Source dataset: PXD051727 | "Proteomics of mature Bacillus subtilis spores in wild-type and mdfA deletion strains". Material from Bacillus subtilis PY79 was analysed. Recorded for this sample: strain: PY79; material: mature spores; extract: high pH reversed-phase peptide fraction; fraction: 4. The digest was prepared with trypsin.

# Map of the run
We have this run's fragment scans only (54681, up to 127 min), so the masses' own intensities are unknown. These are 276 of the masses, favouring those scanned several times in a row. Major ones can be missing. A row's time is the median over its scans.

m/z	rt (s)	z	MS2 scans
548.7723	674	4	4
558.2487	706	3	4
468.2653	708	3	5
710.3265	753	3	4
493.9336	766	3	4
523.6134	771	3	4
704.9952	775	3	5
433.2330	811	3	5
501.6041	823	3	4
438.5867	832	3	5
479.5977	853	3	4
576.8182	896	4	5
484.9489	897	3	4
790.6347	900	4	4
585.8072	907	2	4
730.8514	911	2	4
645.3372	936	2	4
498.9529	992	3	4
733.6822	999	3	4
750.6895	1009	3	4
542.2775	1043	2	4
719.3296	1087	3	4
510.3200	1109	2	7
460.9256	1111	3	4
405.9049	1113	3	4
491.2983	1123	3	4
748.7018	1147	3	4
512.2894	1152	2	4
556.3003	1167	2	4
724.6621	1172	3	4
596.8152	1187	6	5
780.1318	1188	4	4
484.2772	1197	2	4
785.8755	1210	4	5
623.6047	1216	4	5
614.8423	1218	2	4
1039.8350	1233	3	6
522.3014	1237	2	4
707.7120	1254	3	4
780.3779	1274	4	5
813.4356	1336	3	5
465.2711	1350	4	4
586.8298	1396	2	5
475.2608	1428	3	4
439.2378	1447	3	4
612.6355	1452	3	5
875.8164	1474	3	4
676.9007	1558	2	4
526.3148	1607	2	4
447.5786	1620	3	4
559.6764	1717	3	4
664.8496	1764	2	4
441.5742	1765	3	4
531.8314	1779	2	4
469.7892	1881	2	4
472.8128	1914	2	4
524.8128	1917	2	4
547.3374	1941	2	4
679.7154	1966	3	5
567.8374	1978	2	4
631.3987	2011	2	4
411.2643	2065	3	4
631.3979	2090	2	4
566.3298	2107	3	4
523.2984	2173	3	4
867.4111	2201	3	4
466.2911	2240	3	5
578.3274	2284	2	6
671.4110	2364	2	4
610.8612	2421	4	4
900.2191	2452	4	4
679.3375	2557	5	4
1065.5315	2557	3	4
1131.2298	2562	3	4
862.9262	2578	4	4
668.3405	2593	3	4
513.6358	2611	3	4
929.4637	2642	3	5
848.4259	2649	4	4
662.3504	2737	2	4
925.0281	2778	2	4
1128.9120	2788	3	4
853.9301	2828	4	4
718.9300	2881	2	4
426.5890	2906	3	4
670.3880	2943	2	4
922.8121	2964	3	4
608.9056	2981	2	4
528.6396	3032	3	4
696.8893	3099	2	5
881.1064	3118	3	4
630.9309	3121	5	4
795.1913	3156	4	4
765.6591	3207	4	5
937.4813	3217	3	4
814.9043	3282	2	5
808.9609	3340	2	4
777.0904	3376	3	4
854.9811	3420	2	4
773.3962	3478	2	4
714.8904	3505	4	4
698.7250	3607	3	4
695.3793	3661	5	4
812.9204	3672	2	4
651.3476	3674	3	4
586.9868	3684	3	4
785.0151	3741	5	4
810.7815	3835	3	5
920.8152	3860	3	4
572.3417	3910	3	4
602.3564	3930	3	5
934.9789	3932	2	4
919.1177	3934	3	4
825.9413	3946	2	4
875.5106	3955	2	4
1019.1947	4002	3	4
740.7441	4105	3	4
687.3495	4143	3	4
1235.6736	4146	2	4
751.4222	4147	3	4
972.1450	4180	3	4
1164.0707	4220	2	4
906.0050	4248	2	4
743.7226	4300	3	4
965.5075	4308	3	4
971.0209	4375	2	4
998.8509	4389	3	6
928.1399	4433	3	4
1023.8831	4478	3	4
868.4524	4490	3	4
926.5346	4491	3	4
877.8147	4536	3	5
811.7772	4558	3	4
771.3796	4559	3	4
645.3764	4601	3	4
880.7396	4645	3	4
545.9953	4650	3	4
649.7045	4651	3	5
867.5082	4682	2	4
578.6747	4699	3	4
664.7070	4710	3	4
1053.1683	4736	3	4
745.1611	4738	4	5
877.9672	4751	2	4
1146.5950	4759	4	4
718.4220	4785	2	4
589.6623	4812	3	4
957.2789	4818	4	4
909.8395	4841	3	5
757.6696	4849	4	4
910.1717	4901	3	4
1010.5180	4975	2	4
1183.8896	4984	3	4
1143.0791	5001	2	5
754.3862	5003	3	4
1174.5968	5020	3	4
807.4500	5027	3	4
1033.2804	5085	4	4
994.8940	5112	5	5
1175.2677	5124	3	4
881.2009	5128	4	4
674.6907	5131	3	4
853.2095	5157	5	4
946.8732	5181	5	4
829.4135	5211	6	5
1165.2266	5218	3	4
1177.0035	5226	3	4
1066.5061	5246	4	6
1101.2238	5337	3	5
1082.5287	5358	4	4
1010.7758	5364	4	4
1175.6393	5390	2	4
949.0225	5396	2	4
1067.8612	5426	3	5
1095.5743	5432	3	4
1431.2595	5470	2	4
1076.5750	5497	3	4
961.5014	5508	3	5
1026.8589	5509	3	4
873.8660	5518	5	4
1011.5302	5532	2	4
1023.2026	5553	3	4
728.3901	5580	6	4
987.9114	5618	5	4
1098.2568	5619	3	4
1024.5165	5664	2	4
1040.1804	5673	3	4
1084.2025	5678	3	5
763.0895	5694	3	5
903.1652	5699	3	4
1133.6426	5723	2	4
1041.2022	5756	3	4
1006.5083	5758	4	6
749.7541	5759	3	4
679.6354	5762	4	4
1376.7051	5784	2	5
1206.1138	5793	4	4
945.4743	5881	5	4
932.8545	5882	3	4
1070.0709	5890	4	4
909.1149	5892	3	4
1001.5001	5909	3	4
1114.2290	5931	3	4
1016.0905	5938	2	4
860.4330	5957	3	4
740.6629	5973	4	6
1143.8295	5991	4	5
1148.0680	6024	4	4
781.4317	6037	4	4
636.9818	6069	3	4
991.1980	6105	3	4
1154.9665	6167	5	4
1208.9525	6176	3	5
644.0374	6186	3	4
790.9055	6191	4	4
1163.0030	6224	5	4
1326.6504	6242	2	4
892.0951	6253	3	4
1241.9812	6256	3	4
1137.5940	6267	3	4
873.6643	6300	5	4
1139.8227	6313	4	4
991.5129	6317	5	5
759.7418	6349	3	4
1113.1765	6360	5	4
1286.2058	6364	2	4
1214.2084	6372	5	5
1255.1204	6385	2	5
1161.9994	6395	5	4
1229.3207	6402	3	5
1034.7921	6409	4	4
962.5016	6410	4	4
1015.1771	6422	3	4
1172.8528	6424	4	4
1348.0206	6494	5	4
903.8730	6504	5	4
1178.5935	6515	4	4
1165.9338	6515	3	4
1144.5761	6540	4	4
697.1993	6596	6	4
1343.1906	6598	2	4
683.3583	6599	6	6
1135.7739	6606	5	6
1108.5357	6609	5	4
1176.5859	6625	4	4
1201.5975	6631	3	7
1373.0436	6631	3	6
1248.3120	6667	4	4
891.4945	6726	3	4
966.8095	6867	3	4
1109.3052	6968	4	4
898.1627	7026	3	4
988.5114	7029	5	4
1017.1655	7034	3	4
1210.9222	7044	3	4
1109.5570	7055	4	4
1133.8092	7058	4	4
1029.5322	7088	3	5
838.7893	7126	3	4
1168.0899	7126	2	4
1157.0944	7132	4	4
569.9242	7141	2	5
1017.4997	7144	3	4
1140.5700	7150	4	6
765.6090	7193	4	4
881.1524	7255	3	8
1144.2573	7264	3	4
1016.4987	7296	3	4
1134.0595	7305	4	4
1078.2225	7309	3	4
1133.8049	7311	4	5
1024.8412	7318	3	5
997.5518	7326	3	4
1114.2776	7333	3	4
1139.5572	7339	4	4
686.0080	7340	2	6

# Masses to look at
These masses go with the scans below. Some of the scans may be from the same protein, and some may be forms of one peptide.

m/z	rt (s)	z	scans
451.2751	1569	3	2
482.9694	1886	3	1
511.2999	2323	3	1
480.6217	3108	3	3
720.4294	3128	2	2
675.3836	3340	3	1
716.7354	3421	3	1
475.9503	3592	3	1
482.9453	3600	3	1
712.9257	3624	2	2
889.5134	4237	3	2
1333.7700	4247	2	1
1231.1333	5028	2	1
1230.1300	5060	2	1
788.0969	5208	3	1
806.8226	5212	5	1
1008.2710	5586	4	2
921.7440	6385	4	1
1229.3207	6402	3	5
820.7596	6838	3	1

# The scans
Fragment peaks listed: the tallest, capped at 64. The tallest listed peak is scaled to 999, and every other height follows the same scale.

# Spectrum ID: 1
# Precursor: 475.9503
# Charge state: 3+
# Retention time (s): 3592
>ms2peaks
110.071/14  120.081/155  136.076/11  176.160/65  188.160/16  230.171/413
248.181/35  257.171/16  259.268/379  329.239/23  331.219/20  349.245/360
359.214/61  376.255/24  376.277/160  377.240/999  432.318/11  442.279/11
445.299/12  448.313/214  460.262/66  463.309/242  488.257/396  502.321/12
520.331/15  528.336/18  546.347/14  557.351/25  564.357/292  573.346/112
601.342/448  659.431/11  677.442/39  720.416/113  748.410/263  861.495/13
Peptide: [TMT6plex]-EELFITSK[TMT6plex] selected as M+1
Estimated confidence: near certain
Protein: Glyoxal reductase (yvgN, O32210)
Explained peaks: {"y1 +K[TMT6plex]": 376.28, "y2 +S": 463.31, "y3 +T": 564.36, "y4 +I": 677.44, "b1 +[TMT6plex]-E": 359.21, "b2 +E": 488.26, "b3 +L": 601.34, "b4 +F": 748.41, "b5 +I": 861.50, "y2-H2O": 445.30, "y3-H2O": 546.35, "y4-H2O": 659.43, "a1": 331.22, "a2": 460.26, "a3": 573.35, "a4": 720.42, "imm F": 120.08, "tag ion": 230.17}

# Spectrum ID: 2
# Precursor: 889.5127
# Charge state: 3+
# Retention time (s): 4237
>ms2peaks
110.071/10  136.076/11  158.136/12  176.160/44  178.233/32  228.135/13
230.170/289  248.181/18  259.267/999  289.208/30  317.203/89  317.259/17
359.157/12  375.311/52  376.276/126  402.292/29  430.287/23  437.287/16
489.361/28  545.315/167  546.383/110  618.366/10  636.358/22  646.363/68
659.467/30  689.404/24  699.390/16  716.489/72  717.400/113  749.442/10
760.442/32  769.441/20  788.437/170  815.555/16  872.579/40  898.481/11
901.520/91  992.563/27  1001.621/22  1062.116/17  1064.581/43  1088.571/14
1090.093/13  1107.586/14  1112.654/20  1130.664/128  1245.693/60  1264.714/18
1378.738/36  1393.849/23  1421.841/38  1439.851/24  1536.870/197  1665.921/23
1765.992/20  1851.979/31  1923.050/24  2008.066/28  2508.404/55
Peptide: [TMT6plex]-SIDTAAIYK[TMT6plex]N[Deamidated]EEGVGIGIK[TMT6plex]
Estimated confidence: near certain
Protein: Glyoxal reductase (yvgN, O32210)
Explained peaks: {"y1 +K[TMT6plex]": 376.28, "y2 +I": 489.36, "y3 +G": 546.38, "y4 +I": 659.47, "y5 +G": 716.49, "y6 +V": 815.56, "y7 +G": 872.58, "y8 +E": 1001.62, "y9 +E": 1130.66, "y10 +N[Deamidated]": 1245.69, "b1 +[TMT6plex]-S": 317.20, "b2 +I": 430.29, "b3 +D": 545.32, "b4 +T": 646.36, "b5 +A": 717.40, "b6 +A": 788.44, "b7 +I": 901.52, "b8 +Y": 1064.58, "b9 +K[TMT6plex]": 1421.84, "b10 +N[Deamidated]": 1536.87, "b11 +E": 1665.92, "b13 +EG": 1851.98, "b15 +VG": 2008.07, "y9-H2O": 1112.65, "b5-H2O": 699.39, "a1": 289.21, "a2": 402.29, "a4": 618.37, "a5": 689.40, "a6": 760.44, "a9": 1393.85, "int. GIG": 228.14, "int. DTAA": 359.16, "int. YK[TMT6plex]N[Deamidated]": 636.36, "int. IYK[TMT6plex]N[Deamidated]": 749.44, "imm Y": 136.08, "tag ion": 230.17}

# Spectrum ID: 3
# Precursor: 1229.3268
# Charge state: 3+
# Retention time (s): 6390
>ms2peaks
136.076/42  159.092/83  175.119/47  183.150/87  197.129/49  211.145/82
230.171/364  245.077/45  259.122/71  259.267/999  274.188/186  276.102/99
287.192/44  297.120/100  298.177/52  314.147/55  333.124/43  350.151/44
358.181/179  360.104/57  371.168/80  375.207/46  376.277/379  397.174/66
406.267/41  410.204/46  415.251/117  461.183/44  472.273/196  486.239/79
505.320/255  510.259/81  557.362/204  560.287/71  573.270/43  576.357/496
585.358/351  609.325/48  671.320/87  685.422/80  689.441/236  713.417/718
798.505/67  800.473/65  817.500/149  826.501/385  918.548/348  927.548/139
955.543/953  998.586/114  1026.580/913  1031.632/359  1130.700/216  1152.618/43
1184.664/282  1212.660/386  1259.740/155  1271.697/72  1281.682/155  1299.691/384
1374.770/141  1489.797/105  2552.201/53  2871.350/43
Peptide: [TMT6plex]-GQGIQLEAWSPLM[Oxidation]QGQLLDN[Deamidated]EVLTQIAEK[TMT6plex] selected as M+1
Estimated confidence: very likely
Protein: Glyoxal reductase (yvgN, O32210)
Explained peaks: {"y1 +K[TMT6plex]": 376.28, "y2 +E": 505.32, "y3 +A": 576.36, "y4 +I": 689.44, "y5 +Q": 817.50, "y6 +T": 918.55, "y7 +L": 1031.63, "y8 +V": 1130.70, "y9 +E": 1259.74, "y10 +N[Deamidated]": 1374.77, "y11 +D": 1489.80, "b1 +[TMT6plex]-G": 287.19, "b2 +Q": 415.25, "b3 +G": 472.27, "b4 +I": 585.36, "b5 +Q": 713.42, "b6 +L": 826.50, "b7 +E": 955.54, "b8 +A": 1026.58, "b9 +W": 1212.66, "b10 +S": 1299.69, "y5-NH3": 800.47, "b10-H2O": 1281.68, "a4": 557.36, "a5": 685.42, "a6": 798.51, "a7": 927.55, "a8": 998.59, "a9": 1184.66, "a10": 1271.70, "int. PL-CO": 183.15, "int. PL": 211.15, "int. N[Deamidated]E": 245.08, "int. M[Oxidation]Q": 276.10, "int. SPL": 298.18, "int. QGQ": 314.15, "int. M[Oxidation]QG": 333.12, "int. PLM[Oxidation]": 358.18, "int. DN[Deamidated]E": 360.10, "int. M[Oxidation]QGQ": 461.18, "int. PLM[Oxidation]Q": 486.24, "int. PLM[Oxidation]QGQ": 671.32, "imm W": 159.09, "tag ion": 230.17}

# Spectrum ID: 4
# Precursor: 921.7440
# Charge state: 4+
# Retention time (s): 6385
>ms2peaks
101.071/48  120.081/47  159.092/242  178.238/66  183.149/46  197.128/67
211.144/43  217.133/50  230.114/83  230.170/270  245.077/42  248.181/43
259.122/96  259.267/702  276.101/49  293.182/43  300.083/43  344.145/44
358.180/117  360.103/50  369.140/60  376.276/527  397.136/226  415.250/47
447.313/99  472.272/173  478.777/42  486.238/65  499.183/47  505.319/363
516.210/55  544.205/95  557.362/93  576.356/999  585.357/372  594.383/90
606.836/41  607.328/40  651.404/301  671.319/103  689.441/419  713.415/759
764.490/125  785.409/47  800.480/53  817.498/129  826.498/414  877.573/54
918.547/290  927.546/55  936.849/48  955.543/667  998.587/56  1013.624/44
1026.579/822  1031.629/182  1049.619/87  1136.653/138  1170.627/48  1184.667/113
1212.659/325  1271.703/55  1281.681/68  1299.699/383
Peptide: [TMT6plex]-GQGIQLEAWSPLM[Oxidation]QGQLLDNEVLTQIAEK[TMT6plex]
Estimated confidence: very likely
Protein: Glyoxal reductase (yvgN, O32210)
Explained peaks: {"y1 +K[TMT6plex]": 376.28, "y2 +E": 505.32, "y3 +A": 576.36, "y4 +I": 689.44, "y5 +Q": 817.50, "y6 +T": 918.55, "y7 +L": 1031.63, "b2 +[TMT6plex]-GQ": 415.25, "b3 +G": 472.27, "b4 +I": 585.36, "b5 +Q": 713.42, "b6 +L": 826.50, "b7 +E": 955.54, "b8 +A": 1026.58, "b9 +W": 1212.66, "b10 +S": 1299.70, "y5-NH3": 800.48, "y7-H2O": 1013.62, "b10-H2O": 1281.68, "a4": 557.36, "a7": 927.55, "a8": 998.59, "a9": 1184.67, "a10": 1271.70, "int. PL-CO": 183.15, "int. PL": 211.14, "int. TQ": 230.11, "int. M[Oxidation]Q": 276.10, "int. PLM[Oxidation]": 358.18, "int. PLM[Oxidation]Q": 486.24, "int. PLM[Oxidation]QGQ": 671.32, "imm Q": 101.07, "imm W": 159.09, "tag ion": 230.17}

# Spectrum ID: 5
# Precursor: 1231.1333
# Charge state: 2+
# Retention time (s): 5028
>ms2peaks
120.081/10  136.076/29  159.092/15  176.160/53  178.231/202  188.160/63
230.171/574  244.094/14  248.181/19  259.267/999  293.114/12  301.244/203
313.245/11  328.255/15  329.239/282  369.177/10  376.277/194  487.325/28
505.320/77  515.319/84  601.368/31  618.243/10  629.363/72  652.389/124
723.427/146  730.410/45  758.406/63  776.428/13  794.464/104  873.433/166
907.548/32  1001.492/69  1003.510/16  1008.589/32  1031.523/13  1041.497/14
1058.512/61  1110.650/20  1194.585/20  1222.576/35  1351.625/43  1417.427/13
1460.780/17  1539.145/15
Peptide: [TMT6plex]-VWNEDQGYETTLAAFEK[TMT6plex] selected as M+2
Estimated confidence: near certain
Protein: Glyoxal reductase (yvgN, O32210)
Explained peaks: {"y1 +K[TMT6plex]": 376.28, "y2 +E": 505.32, "y3 +F": 652.39, "y4 +A": 723.43, "y5 +A": 794.46, "y6 +L": 907.55, "y7 +T": 1008.59, "b1 +[TMT6plex]-V": 329.24, "b2 +W": 515.32, "b3 +N": 629.36, "b4 +E": 758.41, "b5 +D": 873.43, "b6 +Q": 1001.49, "b7 +G": 1058.51, "a1": 301.24, "a2": 487.33, "a3": 601.37, "a4": 730.41, "int. NE": 244.09, "int. YE": 293.11, "imm F": 120.08, "imm Y": 136.08, "imm W": 159.09, "tag ion": 230.17}

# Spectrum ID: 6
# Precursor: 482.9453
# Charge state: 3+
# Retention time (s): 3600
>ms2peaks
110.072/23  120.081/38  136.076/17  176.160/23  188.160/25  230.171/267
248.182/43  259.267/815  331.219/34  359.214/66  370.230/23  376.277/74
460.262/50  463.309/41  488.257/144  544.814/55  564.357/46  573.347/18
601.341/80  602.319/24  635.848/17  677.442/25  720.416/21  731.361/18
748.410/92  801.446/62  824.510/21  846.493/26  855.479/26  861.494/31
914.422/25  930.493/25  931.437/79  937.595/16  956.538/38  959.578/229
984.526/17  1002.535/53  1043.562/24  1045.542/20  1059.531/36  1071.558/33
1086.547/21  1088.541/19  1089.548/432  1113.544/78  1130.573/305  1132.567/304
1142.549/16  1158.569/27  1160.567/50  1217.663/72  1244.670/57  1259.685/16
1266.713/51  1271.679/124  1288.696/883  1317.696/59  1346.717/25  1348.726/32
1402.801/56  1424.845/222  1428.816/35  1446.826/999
Peptide: no confident match

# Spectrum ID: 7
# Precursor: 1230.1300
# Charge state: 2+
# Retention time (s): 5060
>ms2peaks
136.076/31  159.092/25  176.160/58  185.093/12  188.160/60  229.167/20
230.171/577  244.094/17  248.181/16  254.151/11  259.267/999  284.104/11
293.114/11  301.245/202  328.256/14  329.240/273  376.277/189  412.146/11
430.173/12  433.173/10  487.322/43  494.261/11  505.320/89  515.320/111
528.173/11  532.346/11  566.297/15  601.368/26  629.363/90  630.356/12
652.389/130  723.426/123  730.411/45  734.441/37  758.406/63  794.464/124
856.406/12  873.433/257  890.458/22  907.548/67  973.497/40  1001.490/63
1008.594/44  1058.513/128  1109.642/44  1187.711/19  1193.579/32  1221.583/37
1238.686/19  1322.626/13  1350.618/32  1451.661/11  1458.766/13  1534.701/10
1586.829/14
Peptide: [TMT6plex]-VWNEDQGYETTLAAFEK[TMT6plex]
Estimated confidence: near certain
Protein: Glyoxal reductase (yvgN, O32210)
Explained peaks: {"y1 +K[TMT6plex]": 376.28, "y2 +E": 505.32, "y3 +F": 652.39, "y4 +A": 723.43, "y5 +A": 794.46, "y6 +L": 907.55, "y7 +T": 1008.59, "y8 +T": 1109.64, "y9 +E": 1238.69, "y11 +GY": 1458.77, "y12 +Q": 1586.83, "b1 +[TMT6plex]-V": 329.24, "b2 +W": 515.32, "b3 +N": 629.36, "b4 +E": 758.41, "b5 +D": 873.43, "b6 +Q": 1001.49, "b7 +G": 1058.51, "b8 +Y": 1221.58, "b9 +E": 1350.62, "b10 +T": 1451.66, "b5-NH3": 856.41, "b11-H2O": 1534.70, "a1": 301.25, "a2": 487.32, "a3": 601.37, "a4": 730.41, "a6": 973.50, "a8": 1193.58, "a9": 1322.63, "int. NE": 244.09, "int. YE": 293.11, "int. WNE": 430.17, "imm Y": 136.08, "imm W": 159.09, "tag ion": 230.17}

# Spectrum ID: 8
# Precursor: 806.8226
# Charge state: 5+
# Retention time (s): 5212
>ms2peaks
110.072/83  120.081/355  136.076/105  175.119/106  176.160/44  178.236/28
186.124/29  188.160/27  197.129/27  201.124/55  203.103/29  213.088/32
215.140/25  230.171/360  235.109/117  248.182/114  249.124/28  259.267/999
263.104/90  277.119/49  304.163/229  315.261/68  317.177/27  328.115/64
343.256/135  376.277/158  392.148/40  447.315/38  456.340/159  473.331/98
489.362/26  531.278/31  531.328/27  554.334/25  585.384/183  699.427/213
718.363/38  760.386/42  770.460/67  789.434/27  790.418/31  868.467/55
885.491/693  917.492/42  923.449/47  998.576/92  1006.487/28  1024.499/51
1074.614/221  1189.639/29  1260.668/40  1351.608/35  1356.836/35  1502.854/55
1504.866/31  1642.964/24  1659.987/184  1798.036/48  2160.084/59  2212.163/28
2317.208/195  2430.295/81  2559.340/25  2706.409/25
Peptide: [TMT6plex]-IIENADIFDFELSQEDM[Oxidation]DK[TMT6plex]IDALNK[TMT6plex]DER
Estimated confidence: very likely
Protein: Glyoxal reductase (yvgN, O32210)
Explained peaks: {"y1 +R": 175.12, "y2 +E": 304.16, "y7": 1074.61, "y8 +D": 1189.64, "y10 +K[TMT6plex]I": 1659.99, "b1 +[TMT6plex]-I": 343.26, "b2 +I": 456.34, "b3 +E": 585.38, "b4 +N": 699.43, "b5 +A": 770.46, "b6 +D": 885.49, "b7 +I": 998.58, "b9 +FD": 1260.67, "y10-NH3": 1642.96, "y16-CH4SO": 2317.21, "y17-CH4SO": 2430.30, "y18-CH4SO": 2559.34, "y19-CH4SO": 2706.41, "b6-NH3": 868.47, "a1": 315.26, "int. LS": 201.12, "int. FD-CO": 235.11, "int. FE-CO": 249.12, "int. FD": 263.10, "int. FE": 277.12, "int. DFE": 392.15, "imm F": 120.08, "tag ion": 230.17}

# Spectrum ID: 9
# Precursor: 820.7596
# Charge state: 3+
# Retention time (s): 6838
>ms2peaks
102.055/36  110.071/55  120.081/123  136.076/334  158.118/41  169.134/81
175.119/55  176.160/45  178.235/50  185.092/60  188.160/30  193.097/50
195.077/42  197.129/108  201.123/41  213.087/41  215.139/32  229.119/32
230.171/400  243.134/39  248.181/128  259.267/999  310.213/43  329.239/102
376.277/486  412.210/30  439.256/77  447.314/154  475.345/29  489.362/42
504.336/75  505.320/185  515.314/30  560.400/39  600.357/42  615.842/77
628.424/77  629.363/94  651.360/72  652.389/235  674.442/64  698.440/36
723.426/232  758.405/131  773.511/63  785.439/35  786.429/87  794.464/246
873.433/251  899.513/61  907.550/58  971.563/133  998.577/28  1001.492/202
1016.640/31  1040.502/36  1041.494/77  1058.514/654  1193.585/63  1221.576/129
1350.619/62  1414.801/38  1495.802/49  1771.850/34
Peptide: [TMT6plex]-VWNEDQGYETTLAAFEK[TMT6plex] selected as M+1
Estimated confidence: near certain
Protein: Glyoxal reductase (yvgN, O32210)
Explained peaks: {"y1 +K[TMT6plex]": 376.28, "y2 +E": 505.32, "y3 +F": 652.39, "y4 +A": 723.43, "y5 +A": 794.46, "y6 +L": 907.55, "b1 +[TMT6plex]-V": 329.24, "b3 +WN": 629.36, "b4 +E": 758.41, "b5 +D": 873.43, "b6 +Q": 1001.49, "b7 +G": 1058.51, "b8 +Y": 1221.58, "b9 +E": 1350.62, "b7-H2O": 1040.50, "b7-NH3": 1041.49, "a8": 1193.59, "int. TL-H2O": 197.13, "int. TL": 215.14, "imm E": 102.06, "imm F": 120.08, "imm Y": 136.08, "tag ion": 230.17}

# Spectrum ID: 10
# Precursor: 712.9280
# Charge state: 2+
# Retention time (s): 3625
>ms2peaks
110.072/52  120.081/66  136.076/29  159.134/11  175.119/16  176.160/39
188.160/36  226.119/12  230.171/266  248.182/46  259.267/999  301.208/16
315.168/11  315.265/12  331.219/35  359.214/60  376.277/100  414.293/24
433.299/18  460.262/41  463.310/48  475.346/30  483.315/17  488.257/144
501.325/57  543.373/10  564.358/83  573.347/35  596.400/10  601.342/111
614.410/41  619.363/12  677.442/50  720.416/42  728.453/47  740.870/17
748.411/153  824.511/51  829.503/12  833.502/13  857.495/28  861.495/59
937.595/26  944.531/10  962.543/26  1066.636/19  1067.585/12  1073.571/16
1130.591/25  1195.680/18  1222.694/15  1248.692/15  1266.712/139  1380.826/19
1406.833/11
Peptide: [TMT6plex]-EELFITSK[TMT6plex]
Estimated confidence: very likely
Protein: Glyoxal reductase (yvgN, O32210)
Explained peaks: {"y1 +K[TMT6plex]": 376.28, "y2 +S": 463.31, "y3 +T": 564.36, "y4 +I": 677.44, "y5 +F": 824.51, "y6 +L": 937.60, "y7 +E": 1066.64, "b1 +[TMT6plex]-E": 359.21, "b2 +E": 488.26, "b3 +L": 601.34, "b4 +F": 748.41, "b5 +I": 861.50, "b6 +T": 962.54, "b6-H2O": 944.53, "a1": 331.22, "a2": 460.26, "a3": 573.35, "a4": 720.42, "a5": 833.50, "imm F": 120.08, "tag ion": 230.17}

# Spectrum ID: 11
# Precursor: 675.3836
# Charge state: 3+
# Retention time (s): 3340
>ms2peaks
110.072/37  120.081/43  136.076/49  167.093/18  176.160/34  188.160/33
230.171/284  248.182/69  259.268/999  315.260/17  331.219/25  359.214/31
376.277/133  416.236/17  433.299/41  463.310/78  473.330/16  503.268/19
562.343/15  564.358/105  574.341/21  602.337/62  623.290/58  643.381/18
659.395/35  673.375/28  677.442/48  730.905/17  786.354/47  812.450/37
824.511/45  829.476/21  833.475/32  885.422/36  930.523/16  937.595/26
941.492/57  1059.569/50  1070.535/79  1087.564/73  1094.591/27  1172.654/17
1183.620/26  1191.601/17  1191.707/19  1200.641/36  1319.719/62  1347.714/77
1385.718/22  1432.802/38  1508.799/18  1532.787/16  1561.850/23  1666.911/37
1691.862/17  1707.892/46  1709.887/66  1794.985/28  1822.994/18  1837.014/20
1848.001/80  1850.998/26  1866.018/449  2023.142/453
Against scan 10, the neutral mass is about 599.29 Da heavier. Shared peaks include scan 10's b1, y1, y2, y3, y4, y5 and y6. Moved by the same mass: scan 10's b2 to 1087.56 (b8 here), b3 to 1200.64 (b9 here), b4 to 1347.71 (b10 here), b6 to 1561.85 (b12 here).
Peptide: [TMT6plex]-ESGVAREELFITSK[TMT6plex]
Estimated confidence: near certain
Protein: Glyoxal reductase (yvgN, O32210)
Explained peaks: {"y1 +K[TMT6plex]": 376.28, "y2 +S": 463.31, "y3 +T": 564.36, "y4 +I": 677.44, "y5 +F": 824.51, "y6 +L": 937.60, "y13(2+)": 833.48, "b1 +[TMT6plex]-E": 359.21, "b3 +SG": 503.27, "b4 +V": 602.34, "b5 +A": 673.38, "b6 +R": 829.48, "b8 +EE": 1087.56, "b9 +L": 1200.64, "b10 +F": 1347.71, "b11(2+) +I": 730.91, "b12 +T": 1561.85, "b6-NH3": 812.45, "b7-NH3": 941.49, "b8-NH3": 1070.54, "b9-NH3": 1183.62, "a1": 331.22, "a4": 574.34, "a8": 1059.57, "a9": 1172.65, "a10": 1319.72, "imm F": 120.08, "tag ion": 230.17}

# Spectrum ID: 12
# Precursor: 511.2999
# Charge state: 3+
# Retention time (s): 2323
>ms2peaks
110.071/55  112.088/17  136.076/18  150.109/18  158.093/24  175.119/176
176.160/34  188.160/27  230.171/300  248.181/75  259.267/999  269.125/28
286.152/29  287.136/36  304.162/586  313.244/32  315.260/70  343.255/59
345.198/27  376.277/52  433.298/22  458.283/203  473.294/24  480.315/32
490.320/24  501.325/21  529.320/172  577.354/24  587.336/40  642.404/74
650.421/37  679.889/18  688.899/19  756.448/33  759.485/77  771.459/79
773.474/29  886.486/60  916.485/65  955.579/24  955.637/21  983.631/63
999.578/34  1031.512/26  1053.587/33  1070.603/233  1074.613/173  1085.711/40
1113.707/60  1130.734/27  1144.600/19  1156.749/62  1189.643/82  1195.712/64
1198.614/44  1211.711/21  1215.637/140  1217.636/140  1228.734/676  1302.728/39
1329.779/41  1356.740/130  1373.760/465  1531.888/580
Against scan 8, the neutral mass is about 2498.20 Da lighter. Shared peaks include that scan's b1, y1, y2, y7 and y8.
Peptide: [TMT6plex]-IDALNK[TMT6plex]DER
Estimated confidence: near certain
Protein: Glyoxal reductase (yvgN, O32210)
Explained peaks: {"y1 +R": 175.12, "y2 +E": 304.16, "y7": 1074.61, "y8 +D": 1189.64, "b1 +[TMT6plex]-I": 343.26, "b2 +D": 458.28, "b3 +A": 529.32, "b4 +L": 642.40, "b5 +N": 756.45, "b6 +K[TMT6plex]": 1113.71, "b7 +D": 1228.73, "y1-NH3": 158.09, "y2-H2O": 286.15, "y2-NH3": 287.14, "b7-NH3": 1211.71, "a1": 315.26, "a3": 501.33, "a6": 1085.71, "prec": 1531.89, "int. NK[TMT6plex]D": 587.34, "imm R-NH3": 112.09, "tag ion": 230.17}

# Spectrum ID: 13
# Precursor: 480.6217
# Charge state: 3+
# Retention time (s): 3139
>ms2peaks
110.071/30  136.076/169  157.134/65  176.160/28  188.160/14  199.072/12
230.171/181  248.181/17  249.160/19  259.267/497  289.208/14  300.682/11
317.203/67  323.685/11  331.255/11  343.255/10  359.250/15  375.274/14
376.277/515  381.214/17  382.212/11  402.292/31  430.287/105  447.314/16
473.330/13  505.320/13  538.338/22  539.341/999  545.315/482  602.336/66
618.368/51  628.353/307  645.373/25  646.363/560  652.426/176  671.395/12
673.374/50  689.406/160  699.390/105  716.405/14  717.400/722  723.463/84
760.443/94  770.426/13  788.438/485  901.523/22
Against scan 2, this peptide measures about 1226.67 Da lighter. Shared peaks include scan 2's b1, b2, b3, b4, b5, b6, b7 and y1.
Peptide: [TMT6plex]-SIDTAAIYK[TMT6plex]
Estimated confidence: near certain
Protein: Glyoxal reductase (yvgN, O32210)
Explained peaks: {"y1 +K[TMT6plex]": 376.28, "y2 +Y": 539.34, "y3 +I": 652.43, "y4 +A": 723.46, "b1 +[TMT6plex]-S": 317.20, "b2 +I": 430.29, "b3 +D": 545.32, "b4 +T": 646.36, "b5 +A": 717.40, "b6 +A": 788.44, "b7 +I": 901.52, "y1-NH3": 359.25, "b4-H2O": 628.35, "b5-H2O": 699.39, "b6-H2O": 770.43, "a1": 289.21, "a2": 402.29, "a4": 618.37, "a5": 689.41, "a6": 760.44, "imm Y": 136.08, "tag ion": 230.17}

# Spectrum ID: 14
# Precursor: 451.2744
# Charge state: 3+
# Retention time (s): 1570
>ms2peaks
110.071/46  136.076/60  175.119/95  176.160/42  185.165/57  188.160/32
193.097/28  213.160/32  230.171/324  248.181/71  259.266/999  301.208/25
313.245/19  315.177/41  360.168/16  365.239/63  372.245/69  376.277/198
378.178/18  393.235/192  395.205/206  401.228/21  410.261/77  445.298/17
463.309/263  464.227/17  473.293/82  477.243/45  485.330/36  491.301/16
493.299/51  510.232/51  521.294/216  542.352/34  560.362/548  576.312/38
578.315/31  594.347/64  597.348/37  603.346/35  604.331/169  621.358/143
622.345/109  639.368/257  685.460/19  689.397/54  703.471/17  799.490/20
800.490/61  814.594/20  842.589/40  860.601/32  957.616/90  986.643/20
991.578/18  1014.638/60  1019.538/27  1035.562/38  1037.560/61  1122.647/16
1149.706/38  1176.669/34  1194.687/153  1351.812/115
Peptide: [TMT6plex]-AAIK[TMT6plex]N[Deamidated]GYR
Estimated confidence: very likely
Protein: Glyoxal reductase (yvgN, O32210)
Explained peaks: {"y1 +R": 175.12, "y3 +GY": 395.21, "y4 +N[Deamidated]": 510.23, "b1 +[TMT6plex]-A": 301.21, "b2 +A": 372.25, "b3 +I": 485.33, "b4 +K[TMT6plex]": 842.59, "b5 +N[Deamidated]": 957.62, "b6 +G": 1014.64, "y3-NH3": 378.18, "a4": 814.59, "a6": 986.64, "prec": 1351.81, "imm Y": 136.08, "tag ion": 230.17}

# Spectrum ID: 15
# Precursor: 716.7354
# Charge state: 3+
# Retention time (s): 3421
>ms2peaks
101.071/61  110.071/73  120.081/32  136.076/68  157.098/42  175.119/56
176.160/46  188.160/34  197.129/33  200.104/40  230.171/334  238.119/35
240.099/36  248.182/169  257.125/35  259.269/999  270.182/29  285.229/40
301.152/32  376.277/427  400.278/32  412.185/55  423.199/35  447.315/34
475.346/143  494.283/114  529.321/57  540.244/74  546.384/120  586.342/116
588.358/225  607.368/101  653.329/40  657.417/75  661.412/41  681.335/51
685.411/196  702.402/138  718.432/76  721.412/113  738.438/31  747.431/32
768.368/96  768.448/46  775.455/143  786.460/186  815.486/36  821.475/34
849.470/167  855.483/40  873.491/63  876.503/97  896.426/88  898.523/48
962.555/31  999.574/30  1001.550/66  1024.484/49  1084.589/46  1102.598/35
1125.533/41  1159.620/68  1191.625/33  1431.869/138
Peptide: [TMT6plex]-GLEGVTSQTGLTGGDAVK[TMT6plex]
Estimated confidence: near certain
Protein: Probable L-serine dehydratase, alpha chain (sdaAA, O34607)
Explained peaks: {"y1 +K[TMT6plex]": 376.28, "y2 +V": 475.35, "y3 +A": 546.38, "y4 +D": 661.41, "y5 +G": 718.43, "y6 +G": 775.46, "y7 +T": 876.50, "b2 +[TMT6plex]-GL": 400.28, "b3 +E": 529.32, "b4 +G": 586.34, "b5 +V": 685.41, "b6 +T": 786.46, "b7 +S": 873.49, "b8 +Q": 1001.55, "b9 +T": 1102.60, "b10 +G": 1159.62, "b6-H2O": 768.45, "b7-H2O": 855.48, "b9-H2O": 1084.59, "a5": 657.42, "imm Q": 101.07, "tag ion": 230.17}

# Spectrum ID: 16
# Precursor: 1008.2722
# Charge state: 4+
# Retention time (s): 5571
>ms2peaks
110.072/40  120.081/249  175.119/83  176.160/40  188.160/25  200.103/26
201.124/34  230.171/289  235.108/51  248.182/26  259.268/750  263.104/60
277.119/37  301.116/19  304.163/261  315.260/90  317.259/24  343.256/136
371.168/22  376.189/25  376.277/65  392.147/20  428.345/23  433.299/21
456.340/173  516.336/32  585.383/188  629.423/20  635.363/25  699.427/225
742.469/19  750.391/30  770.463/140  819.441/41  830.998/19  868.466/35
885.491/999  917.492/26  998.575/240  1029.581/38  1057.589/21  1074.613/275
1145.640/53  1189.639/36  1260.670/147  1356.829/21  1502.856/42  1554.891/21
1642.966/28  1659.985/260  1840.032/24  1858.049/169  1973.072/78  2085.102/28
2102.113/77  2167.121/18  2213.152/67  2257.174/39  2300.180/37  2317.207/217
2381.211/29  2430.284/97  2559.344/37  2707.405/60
The same neutral mass as scan 8, in a different charge state, but 6 min later. The peaks in common include that scan's b6, b7, b9, y1, y2, y7, y8 and y10.
Peptide: [TMT6plex]-IIENADIFDFELSQEDM[Oxidation]DK[TMT6plex]IDALNK[TMT6plex]DER
Estimated confidence: near certain
Protein: Glyoxal reductase (yvgN, O32210)
Explained peaks: {"y1 +R": 175.12, "y2 +E": 304.16, "y7": 1074.61, "y8 +D": 1189.64, "y10 +K[TMT6plex]I": 1659.99, "y16": 2381.21, "b1 +[TMT6plex]-I": 343.26, "b2 +I": 456.34, "b3 +E": 585.38, "b4 +N": 699.43, "b5 +A": 770.46, "b6 +D": 885.49, "b7 +I": 998.58, "b8 +F": 1145.64, "b9 +D": 1260.67, "y7-NH3": 1057.59, "y10-NH3": 1642.97, "y12-CH4SO": 1858.05, "y13-CH4SO": 1973.07, "y14-CH4SO": 2102.11, "y16-CH4SO": 2317.21, "y17-CH4SO": 2430.28, "y18-CH4SO": 2559.34, "b6-NH3": 868.47, "a1": 315.26, "a2": 428.35, "a5": 742.47, "int. LS": 201.12, "int. FD-CO": 235.11, "int. FD": 263.10, "int. FE": 277.12, "int. NAD": 301.12, "int. DIF": 376.19, "int. DFE": 392.15, "imm F": 120.08, "tag ion": 230.17}

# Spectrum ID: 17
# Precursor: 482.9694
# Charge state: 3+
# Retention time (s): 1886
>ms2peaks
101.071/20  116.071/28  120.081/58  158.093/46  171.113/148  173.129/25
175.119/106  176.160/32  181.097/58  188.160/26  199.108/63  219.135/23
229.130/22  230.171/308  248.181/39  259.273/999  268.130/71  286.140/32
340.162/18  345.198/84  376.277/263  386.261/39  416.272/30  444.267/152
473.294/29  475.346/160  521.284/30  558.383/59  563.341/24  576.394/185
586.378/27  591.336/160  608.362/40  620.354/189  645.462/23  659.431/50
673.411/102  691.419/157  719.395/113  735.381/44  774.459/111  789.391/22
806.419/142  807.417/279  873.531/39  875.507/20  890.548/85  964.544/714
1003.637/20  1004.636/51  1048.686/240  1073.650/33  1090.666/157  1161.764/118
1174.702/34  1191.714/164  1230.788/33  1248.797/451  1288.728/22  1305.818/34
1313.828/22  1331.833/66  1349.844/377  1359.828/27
Peptide: PTSLK[TMT6plex]DTVK[TMT6plex]
Estimated confidence: near certain
Protein: Glyoxal reductase (yvgN, O32210)
Explained peaks: {"y1 +K[TMT6plex]": 376.28, "y2 +V": 475.35, "y3 +T": 576.39, "y4 +D": 691.42, "y5 +K[TMT6plex]": 1048.69, "y6 +L": 1161.76, "y7 +S": 1248.80, "y8 +T": 1349.84, "b2 +PT": 199.11, "b3 +S": 286.14, "y3-H2O": 558.38, "y4-H2O": 673.41, "y7-H2O": 1230.79, "y8-H2O": 1331.83, "b2-H2O": 181.10, "b3-H2O": 268.13, "a2": 171.11, "int. LK[TMT6plex]D": 586.38, "int. TSLK[TMT6plex]": 659.43, "tag ion": 230.17}

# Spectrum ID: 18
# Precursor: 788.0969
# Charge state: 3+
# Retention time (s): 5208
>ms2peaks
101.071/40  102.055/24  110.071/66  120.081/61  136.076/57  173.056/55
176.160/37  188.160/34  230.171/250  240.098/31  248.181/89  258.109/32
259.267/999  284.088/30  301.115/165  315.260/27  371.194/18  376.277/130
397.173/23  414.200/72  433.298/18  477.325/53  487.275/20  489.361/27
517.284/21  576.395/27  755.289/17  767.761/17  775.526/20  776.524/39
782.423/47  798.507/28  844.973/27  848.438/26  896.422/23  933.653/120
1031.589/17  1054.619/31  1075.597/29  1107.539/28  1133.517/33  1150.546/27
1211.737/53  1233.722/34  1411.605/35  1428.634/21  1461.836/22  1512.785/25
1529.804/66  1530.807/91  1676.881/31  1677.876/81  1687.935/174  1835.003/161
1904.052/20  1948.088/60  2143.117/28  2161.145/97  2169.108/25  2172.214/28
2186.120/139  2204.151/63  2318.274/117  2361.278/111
Peptide: unknown

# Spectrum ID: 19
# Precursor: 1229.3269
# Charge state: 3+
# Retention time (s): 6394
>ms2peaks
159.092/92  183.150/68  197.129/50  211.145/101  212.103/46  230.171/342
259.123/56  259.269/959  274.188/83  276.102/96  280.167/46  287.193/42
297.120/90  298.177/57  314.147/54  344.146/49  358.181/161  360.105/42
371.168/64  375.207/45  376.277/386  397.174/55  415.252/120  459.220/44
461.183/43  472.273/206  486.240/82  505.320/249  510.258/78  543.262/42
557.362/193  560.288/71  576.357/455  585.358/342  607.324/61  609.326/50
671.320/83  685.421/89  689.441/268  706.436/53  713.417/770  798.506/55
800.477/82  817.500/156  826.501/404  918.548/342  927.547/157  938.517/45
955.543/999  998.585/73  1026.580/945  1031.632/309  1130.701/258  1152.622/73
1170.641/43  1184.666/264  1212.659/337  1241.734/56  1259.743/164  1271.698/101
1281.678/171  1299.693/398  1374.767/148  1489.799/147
Peptide: [TMT6plex]-GQGIQLEAWSPLM[Oxidation]QGQLLDN[Deamidated]EVLTQIAEK[TMT6plex] selected as M+1
Estimated confidence: very likely
Protein: Glyoxal reductase (yvgN, O32210)
Explained peaks: {"y1 +K[TMT6plex]": 376.28, "y2 +E": 505.32, "y3 +A": 576.36, "y4 +I": 689.44, "y5 +Q": 817.50, "y6 +T": 918.55, "y7 +L": 1031.63, "y8 +V": 1130.70, "y9 +E": 1259.74, "y10 +N[Deamidated]": 1374.77, "y11 +D": 1489.80, "b1 +[TMT6plex]-G": 287.19, "b2 +Q": 415.25, "b3 +G": 472.27, "b4 +I": 585.36, "b5 +Q": 713.42, "b6 +L": 826.50, "b7 +E": 955.54, "b8 +A": 1026.58, "b9 +W": 1212.66, "b10 +S": 1299.69, "y3-NH3(2+)": 280.17, "y5-NH3": 800.48, "y9-H2O": 1241.73, "b7-NH3": 938.52, "b10-H2O": 1281.68, "a4": 557.36, "a5": 685.42, "a6": 798.51, "a7": 927.55, "a8": 998.59, "a9": 1184.67, "a10": 1271.70, "int. PL-CO": 183.15, "int. PL": 211.15, "int. M[Oxidation]Q": 276.10, "int. SPL": 298.18, "int. QGQ": 314.15, "int. LDN[Deamidated]": 344.15, "int. PLM[Oxidation]": 358.18, "int. DN[Deamidated]E": 360.11, "int. M[Oxidation]QGQ": 461.18, "int. PLM[Oxidation]Q": 486.24, "int. PLM[Oxidation]QG": 543.26, "int. PLM[Oxidation]QGQ": 671.32, "imm W": 159.09, "tag ion": 230.17}

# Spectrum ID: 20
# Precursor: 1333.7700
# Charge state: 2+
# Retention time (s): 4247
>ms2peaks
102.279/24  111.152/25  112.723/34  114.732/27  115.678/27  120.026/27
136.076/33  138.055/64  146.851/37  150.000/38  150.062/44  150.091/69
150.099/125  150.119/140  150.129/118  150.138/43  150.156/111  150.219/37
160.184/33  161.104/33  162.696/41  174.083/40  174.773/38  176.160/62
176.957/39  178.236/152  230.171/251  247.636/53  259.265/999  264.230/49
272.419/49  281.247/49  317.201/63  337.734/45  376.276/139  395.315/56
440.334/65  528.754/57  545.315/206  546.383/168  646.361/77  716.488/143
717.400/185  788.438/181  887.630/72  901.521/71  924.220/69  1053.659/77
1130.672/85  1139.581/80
Peptide: [TMT6plex]-SIDTAAIYK[TMT6plex]NEEGVGIGIK[TMT6plex] selected as M+1
Estimated confidence: likely
Close rivals: [TMT6plex]-SIDTAAIYK[TMT6plex]N[Deamidated]EEGVGIGIK[TMT6plex] [long shot]
Deamidation and a 13C precursor both add about 1 Da.
Protein: Glyoxal reductase (yvgN, O32210)
Explained peaks for the first candidate: {"y1 +K[TMT6plex]": 376.28, "y3 +GI": 546.38, "y5 +GI": 716.49, "y9": 1130.67, "b1 +[TMT6plex]-S": 317.20, "b3 +ID": 545.32, "b4 +T": 646.36, "b5 +A": 717.40, "b6 +A": 788.44, "b7 +I": 901.52, "imm Y": 136.08, "tag ion": 230.17}

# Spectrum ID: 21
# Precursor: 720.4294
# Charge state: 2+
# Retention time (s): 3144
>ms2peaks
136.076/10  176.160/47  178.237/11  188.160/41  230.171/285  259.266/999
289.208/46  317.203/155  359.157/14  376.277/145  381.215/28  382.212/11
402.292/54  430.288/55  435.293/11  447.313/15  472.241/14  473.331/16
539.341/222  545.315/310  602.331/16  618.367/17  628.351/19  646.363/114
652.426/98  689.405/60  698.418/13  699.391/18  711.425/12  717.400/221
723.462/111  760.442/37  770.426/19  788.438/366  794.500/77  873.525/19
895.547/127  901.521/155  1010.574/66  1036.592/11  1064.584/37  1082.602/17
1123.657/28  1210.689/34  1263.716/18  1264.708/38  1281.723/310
The same neutral mass as scan 13, at another charge and at about the same time. Recurring here: scan 13's b4, b5, b6, b7, y1, y2, y3 and y4.
Peptide: [TMT6plex]-SIDTAAIYK[TMT6plex]
Estimated confidence: near certain
Protein: Glyoxal reductase (yvgN, O32210)
Explained peaks: {"y1 +K[TMT6plex]": 376.28, "y2 +Y": 539.34, "y3 +I": 652.43, "y4 +A": 723.46, "y5 +A": 794.50, "y6 +T": 895.55, "y7 +D": 1010.57, "y8 +I": 1123.66, "b1 +[TMT6plex]-S": 317.20, "b2 +I": 430.29, "b3 +D": 545.32, "b4 +T": 646.36, "b5 +A": 717.40, "b6 +A": 788.44, "b7 +I": 901.52, "b8 +Y": 1064.58, "b4-H2O": 628.35, "b5-H2O": 699.39, "b6-H2O": 770.43, "a1": 289.21, "a2": 402.29, "a4": 618.37, "a5": 689.41, "a6": 760.44, "a7": 873.53, "a8": 1036.59, "prec-H2O(2+)": 711.43, "int. DTAA": 359.16, "imm Y": 136.08, "tag ion": 230.17}

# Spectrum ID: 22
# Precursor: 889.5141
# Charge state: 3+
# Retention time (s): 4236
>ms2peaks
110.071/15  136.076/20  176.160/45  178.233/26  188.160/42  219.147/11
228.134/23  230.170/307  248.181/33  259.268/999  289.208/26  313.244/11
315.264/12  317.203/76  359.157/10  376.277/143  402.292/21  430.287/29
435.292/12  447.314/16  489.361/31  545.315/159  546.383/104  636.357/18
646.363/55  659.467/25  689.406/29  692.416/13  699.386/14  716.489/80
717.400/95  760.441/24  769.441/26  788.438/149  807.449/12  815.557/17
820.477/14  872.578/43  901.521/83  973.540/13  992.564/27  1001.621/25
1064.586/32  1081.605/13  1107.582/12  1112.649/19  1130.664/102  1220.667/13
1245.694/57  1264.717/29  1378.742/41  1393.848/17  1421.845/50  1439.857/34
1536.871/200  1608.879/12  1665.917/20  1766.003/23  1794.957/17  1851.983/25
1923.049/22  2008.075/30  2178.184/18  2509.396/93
Same precursor as scan 2 and at about the same time. The peaks in common include scan 2's y3, y4, y5, y6, y7, y8, y9 and y10.
Peptide: [TMT6plex]-SIDTAAIYK[TMT6plex]N[Deamidated]EEGVGIGIK[TMT6plex]
Estimated confidence: near certain
Protein: Glyoxal reductase (yvgN, O32210)
Explained peaks: {"y1 +K[TMT6plex]": 376.28, "y2 +I": 489.36, "y3 +G": 546.38, "y4 +I": 659.47, "y5 +G": 716.49, "y6 +V": 815.56, "y7 +G": 872.58, "y8 +E": 1001.62, "y9 +E": 1130.66, "y10 +N[Deamidated]": 1245.69, "y12 +YK[TMT6plex]": 1766.00, "b1 +[TMT6plex]-S": 317.20, "b2 +I": 430.29, "b3 +D": 545.32, "b4 +T": 646.36, "b5 +A": 717.40, "b6 +A": 788.44, "b7 +I": 901.52, "b8 +Y": 1064.59, "b9 +K[TMT6plex]": 1421.85, "b10 +N[Deamidated]": 1536.87, "b11 +E": 1665.92, "b12 +E": 1794.96, "b13 +G": 1851.98, "b15 +VG": 2008.08, "b17 +IG": 2178.18, "y9-H2O": 1112.65, "b5-H2O": 699.39, "a1": 289.21, "a2": 402.29, "a5": 689.41, "a6": 760.44, "a9": 1393.85, "int. GIG": 228.13, "int. DTAA": 359.16, "int. YK[TMT6plex]N[Deamidated]": 636.36, "imm Y": 136.08, "tag ion": 230.17}

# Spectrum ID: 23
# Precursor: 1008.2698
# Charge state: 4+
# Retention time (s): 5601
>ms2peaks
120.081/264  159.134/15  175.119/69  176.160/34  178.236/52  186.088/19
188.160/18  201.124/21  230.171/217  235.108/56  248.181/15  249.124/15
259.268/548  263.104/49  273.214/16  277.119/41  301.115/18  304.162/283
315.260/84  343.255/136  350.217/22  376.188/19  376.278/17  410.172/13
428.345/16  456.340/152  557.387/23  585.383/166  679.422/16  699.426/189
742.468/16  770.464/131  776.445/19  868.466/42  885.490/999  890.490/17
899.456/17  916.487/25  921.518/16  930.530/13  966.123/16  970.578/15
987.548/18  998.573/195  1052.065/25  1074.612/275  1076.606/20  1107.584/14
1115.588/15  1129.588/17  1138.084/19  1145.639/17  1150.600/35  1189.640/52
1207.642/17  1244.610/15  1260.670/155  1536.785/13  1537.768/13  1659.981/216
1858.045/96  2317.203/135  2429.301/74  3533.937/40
The same precursor as scan 16 and at about the same time. Recurring here: scan 16's b7, b8, b9, y1, y2, y7, y8 and y10.
Peptide: [TMT6plex]-IIENADIFDFELSQEDM[Oxidation]DK[TMT6plex]IDALNK[TMT6plex]DER
Estimated confidence: near certain
Protein: Glyoxal reductase (yvgN, O32210)
Explained peaks: {"y1 +R": 175.12, "y2 +E": 304.16, "y4 +K[TMT6plex]D": 776.45, "y5 +N": 890.49, "y7 +AL": 1074.61, "y8 +D": 1189.64, "y10 +K[TMT6plex]I": 1659.98, "b1 +[TMT6plex]-I": 343.26, "b2 +I": 456.34, "b3 +E": 585.38, "b4 +N": 699.43, "b5 +A": 770.46, "b6 +D": 885.49, "b7 +I": 998.57, "b8 +F": 1145.64, "b9 +D": 1260.67, "b11 +FE": 1536.79, "y12-CH4SO": 1858.05, "y16-CH4SO": 2317.20, "b6-NH3": 868.47, "a1": 315.26, "a2": 428.35, "a3": 557.39, "a5": 742.47, "a7": 970.58, "int. NA": 186.09, "int. LS": 201.12, "int. FD-CO": 235.11, "int. FE-CO": 249.12, "int. FD": 263.10, "int. FE": 277.12, "int. NAD": 301.12, "int. DIF": 376.19, "int. FDF": 410.17, "imm F": 120.08, "tag ion": 230.17}

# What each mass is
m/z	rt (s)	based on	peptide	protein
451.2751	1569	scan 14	[TMT6plex]-AAIK[TMT6plex]N[Deamidated]GYR	yvgN
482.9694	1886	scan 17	PTSLK[TMT6plex]DTVK[TMT6plex]	yvgN
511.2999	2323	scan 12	[TMT6plex]-IDALNK[TMT6plex]DER	yvgN
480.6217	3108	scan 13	[TMT6plex]-SIDTAAIYK[TMT6plex]	yvgN
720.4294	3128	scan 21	[TMT6plex]-SIDTAAIYK[TMT6plex]	yvgN
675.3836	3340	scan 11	[TMT6plex]-ESGVAREELFITSK[TMT6plex]	yvgN
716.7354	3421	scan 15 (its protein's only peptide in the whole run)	[TMT6plex]-GLEGVTSQTGLTGGDAVK[TMT6plex]	sdaAA (rests on one peptide)
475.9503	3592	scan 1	[TMT6plex]-EELFITSK[TMT6plex] selected as M+1	yvgN
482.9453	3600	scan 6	not assigned	-
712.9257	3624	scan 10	[TMT6plex]-EELFITSK[TMT6plex]	yvgN
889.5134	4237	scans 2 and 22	[TMT6plex]-SIDTAAIYK[TMT6plex]N[Deamidated]EEGVGIGIK[TMT6plex]	yvgN
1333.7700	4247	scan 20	[TMT6plex]-SIDTAAIYK[TMT6plex]NEEGVGIGIK[TMT6plex] selected as M+1 (uncertain)	yvgN
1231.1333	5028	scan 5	[TMT6plex]-VWNEDQGYETTLAAFEK[TMT6plex] selected as M+2	yvgN
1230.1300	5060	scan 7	[TMT6plex]-VWNEDQGYETTLAAFEK[TMT6plex]	yvgN
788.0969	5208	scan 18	not assigned	-
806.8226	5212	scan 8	[TMT6plex]-IIENADIFDFELSQEDM[Oxidation]DK[TMT6plex]IDALNK[TMT6plex]DER	yvgN
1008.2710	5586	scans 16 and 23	[TMT6plex]-IIENADIFDFELSQEDM[Oxidation]DK[TMT6plex]IDALNK[TMT6plex]DER	yvgN
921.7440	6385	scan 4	[TMT6plex]-GQGIQLEAWSPLM[Oxidation]QGQLLDNEVLTQIAEK[TMT6plex]	yvgN
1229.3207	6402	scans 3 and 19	[TMT6plex]-GQGIQLEAWSPLM[Oxidation]QGQLLDN[Deamidated]EVLTQIAEK[TMT6plex] selected as M+1	yvgN
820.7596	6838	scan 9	[TMT6plex]-VWNEDQGYETTLAAFEK[TMT6plex] selected as M+1	yvgN

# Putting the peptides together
- Scans 1, 2, 3, 4, 5, 7, 8, 9, 10, 11, 12, 13, 14, 16, 17, 19, 20, 21, 22 and 23: 10 peptides of Glyoxal reductase (yvgN, O32210). These scans cover residues 2-10, 39-96, 181-209 and 239-266 of its 276 residues.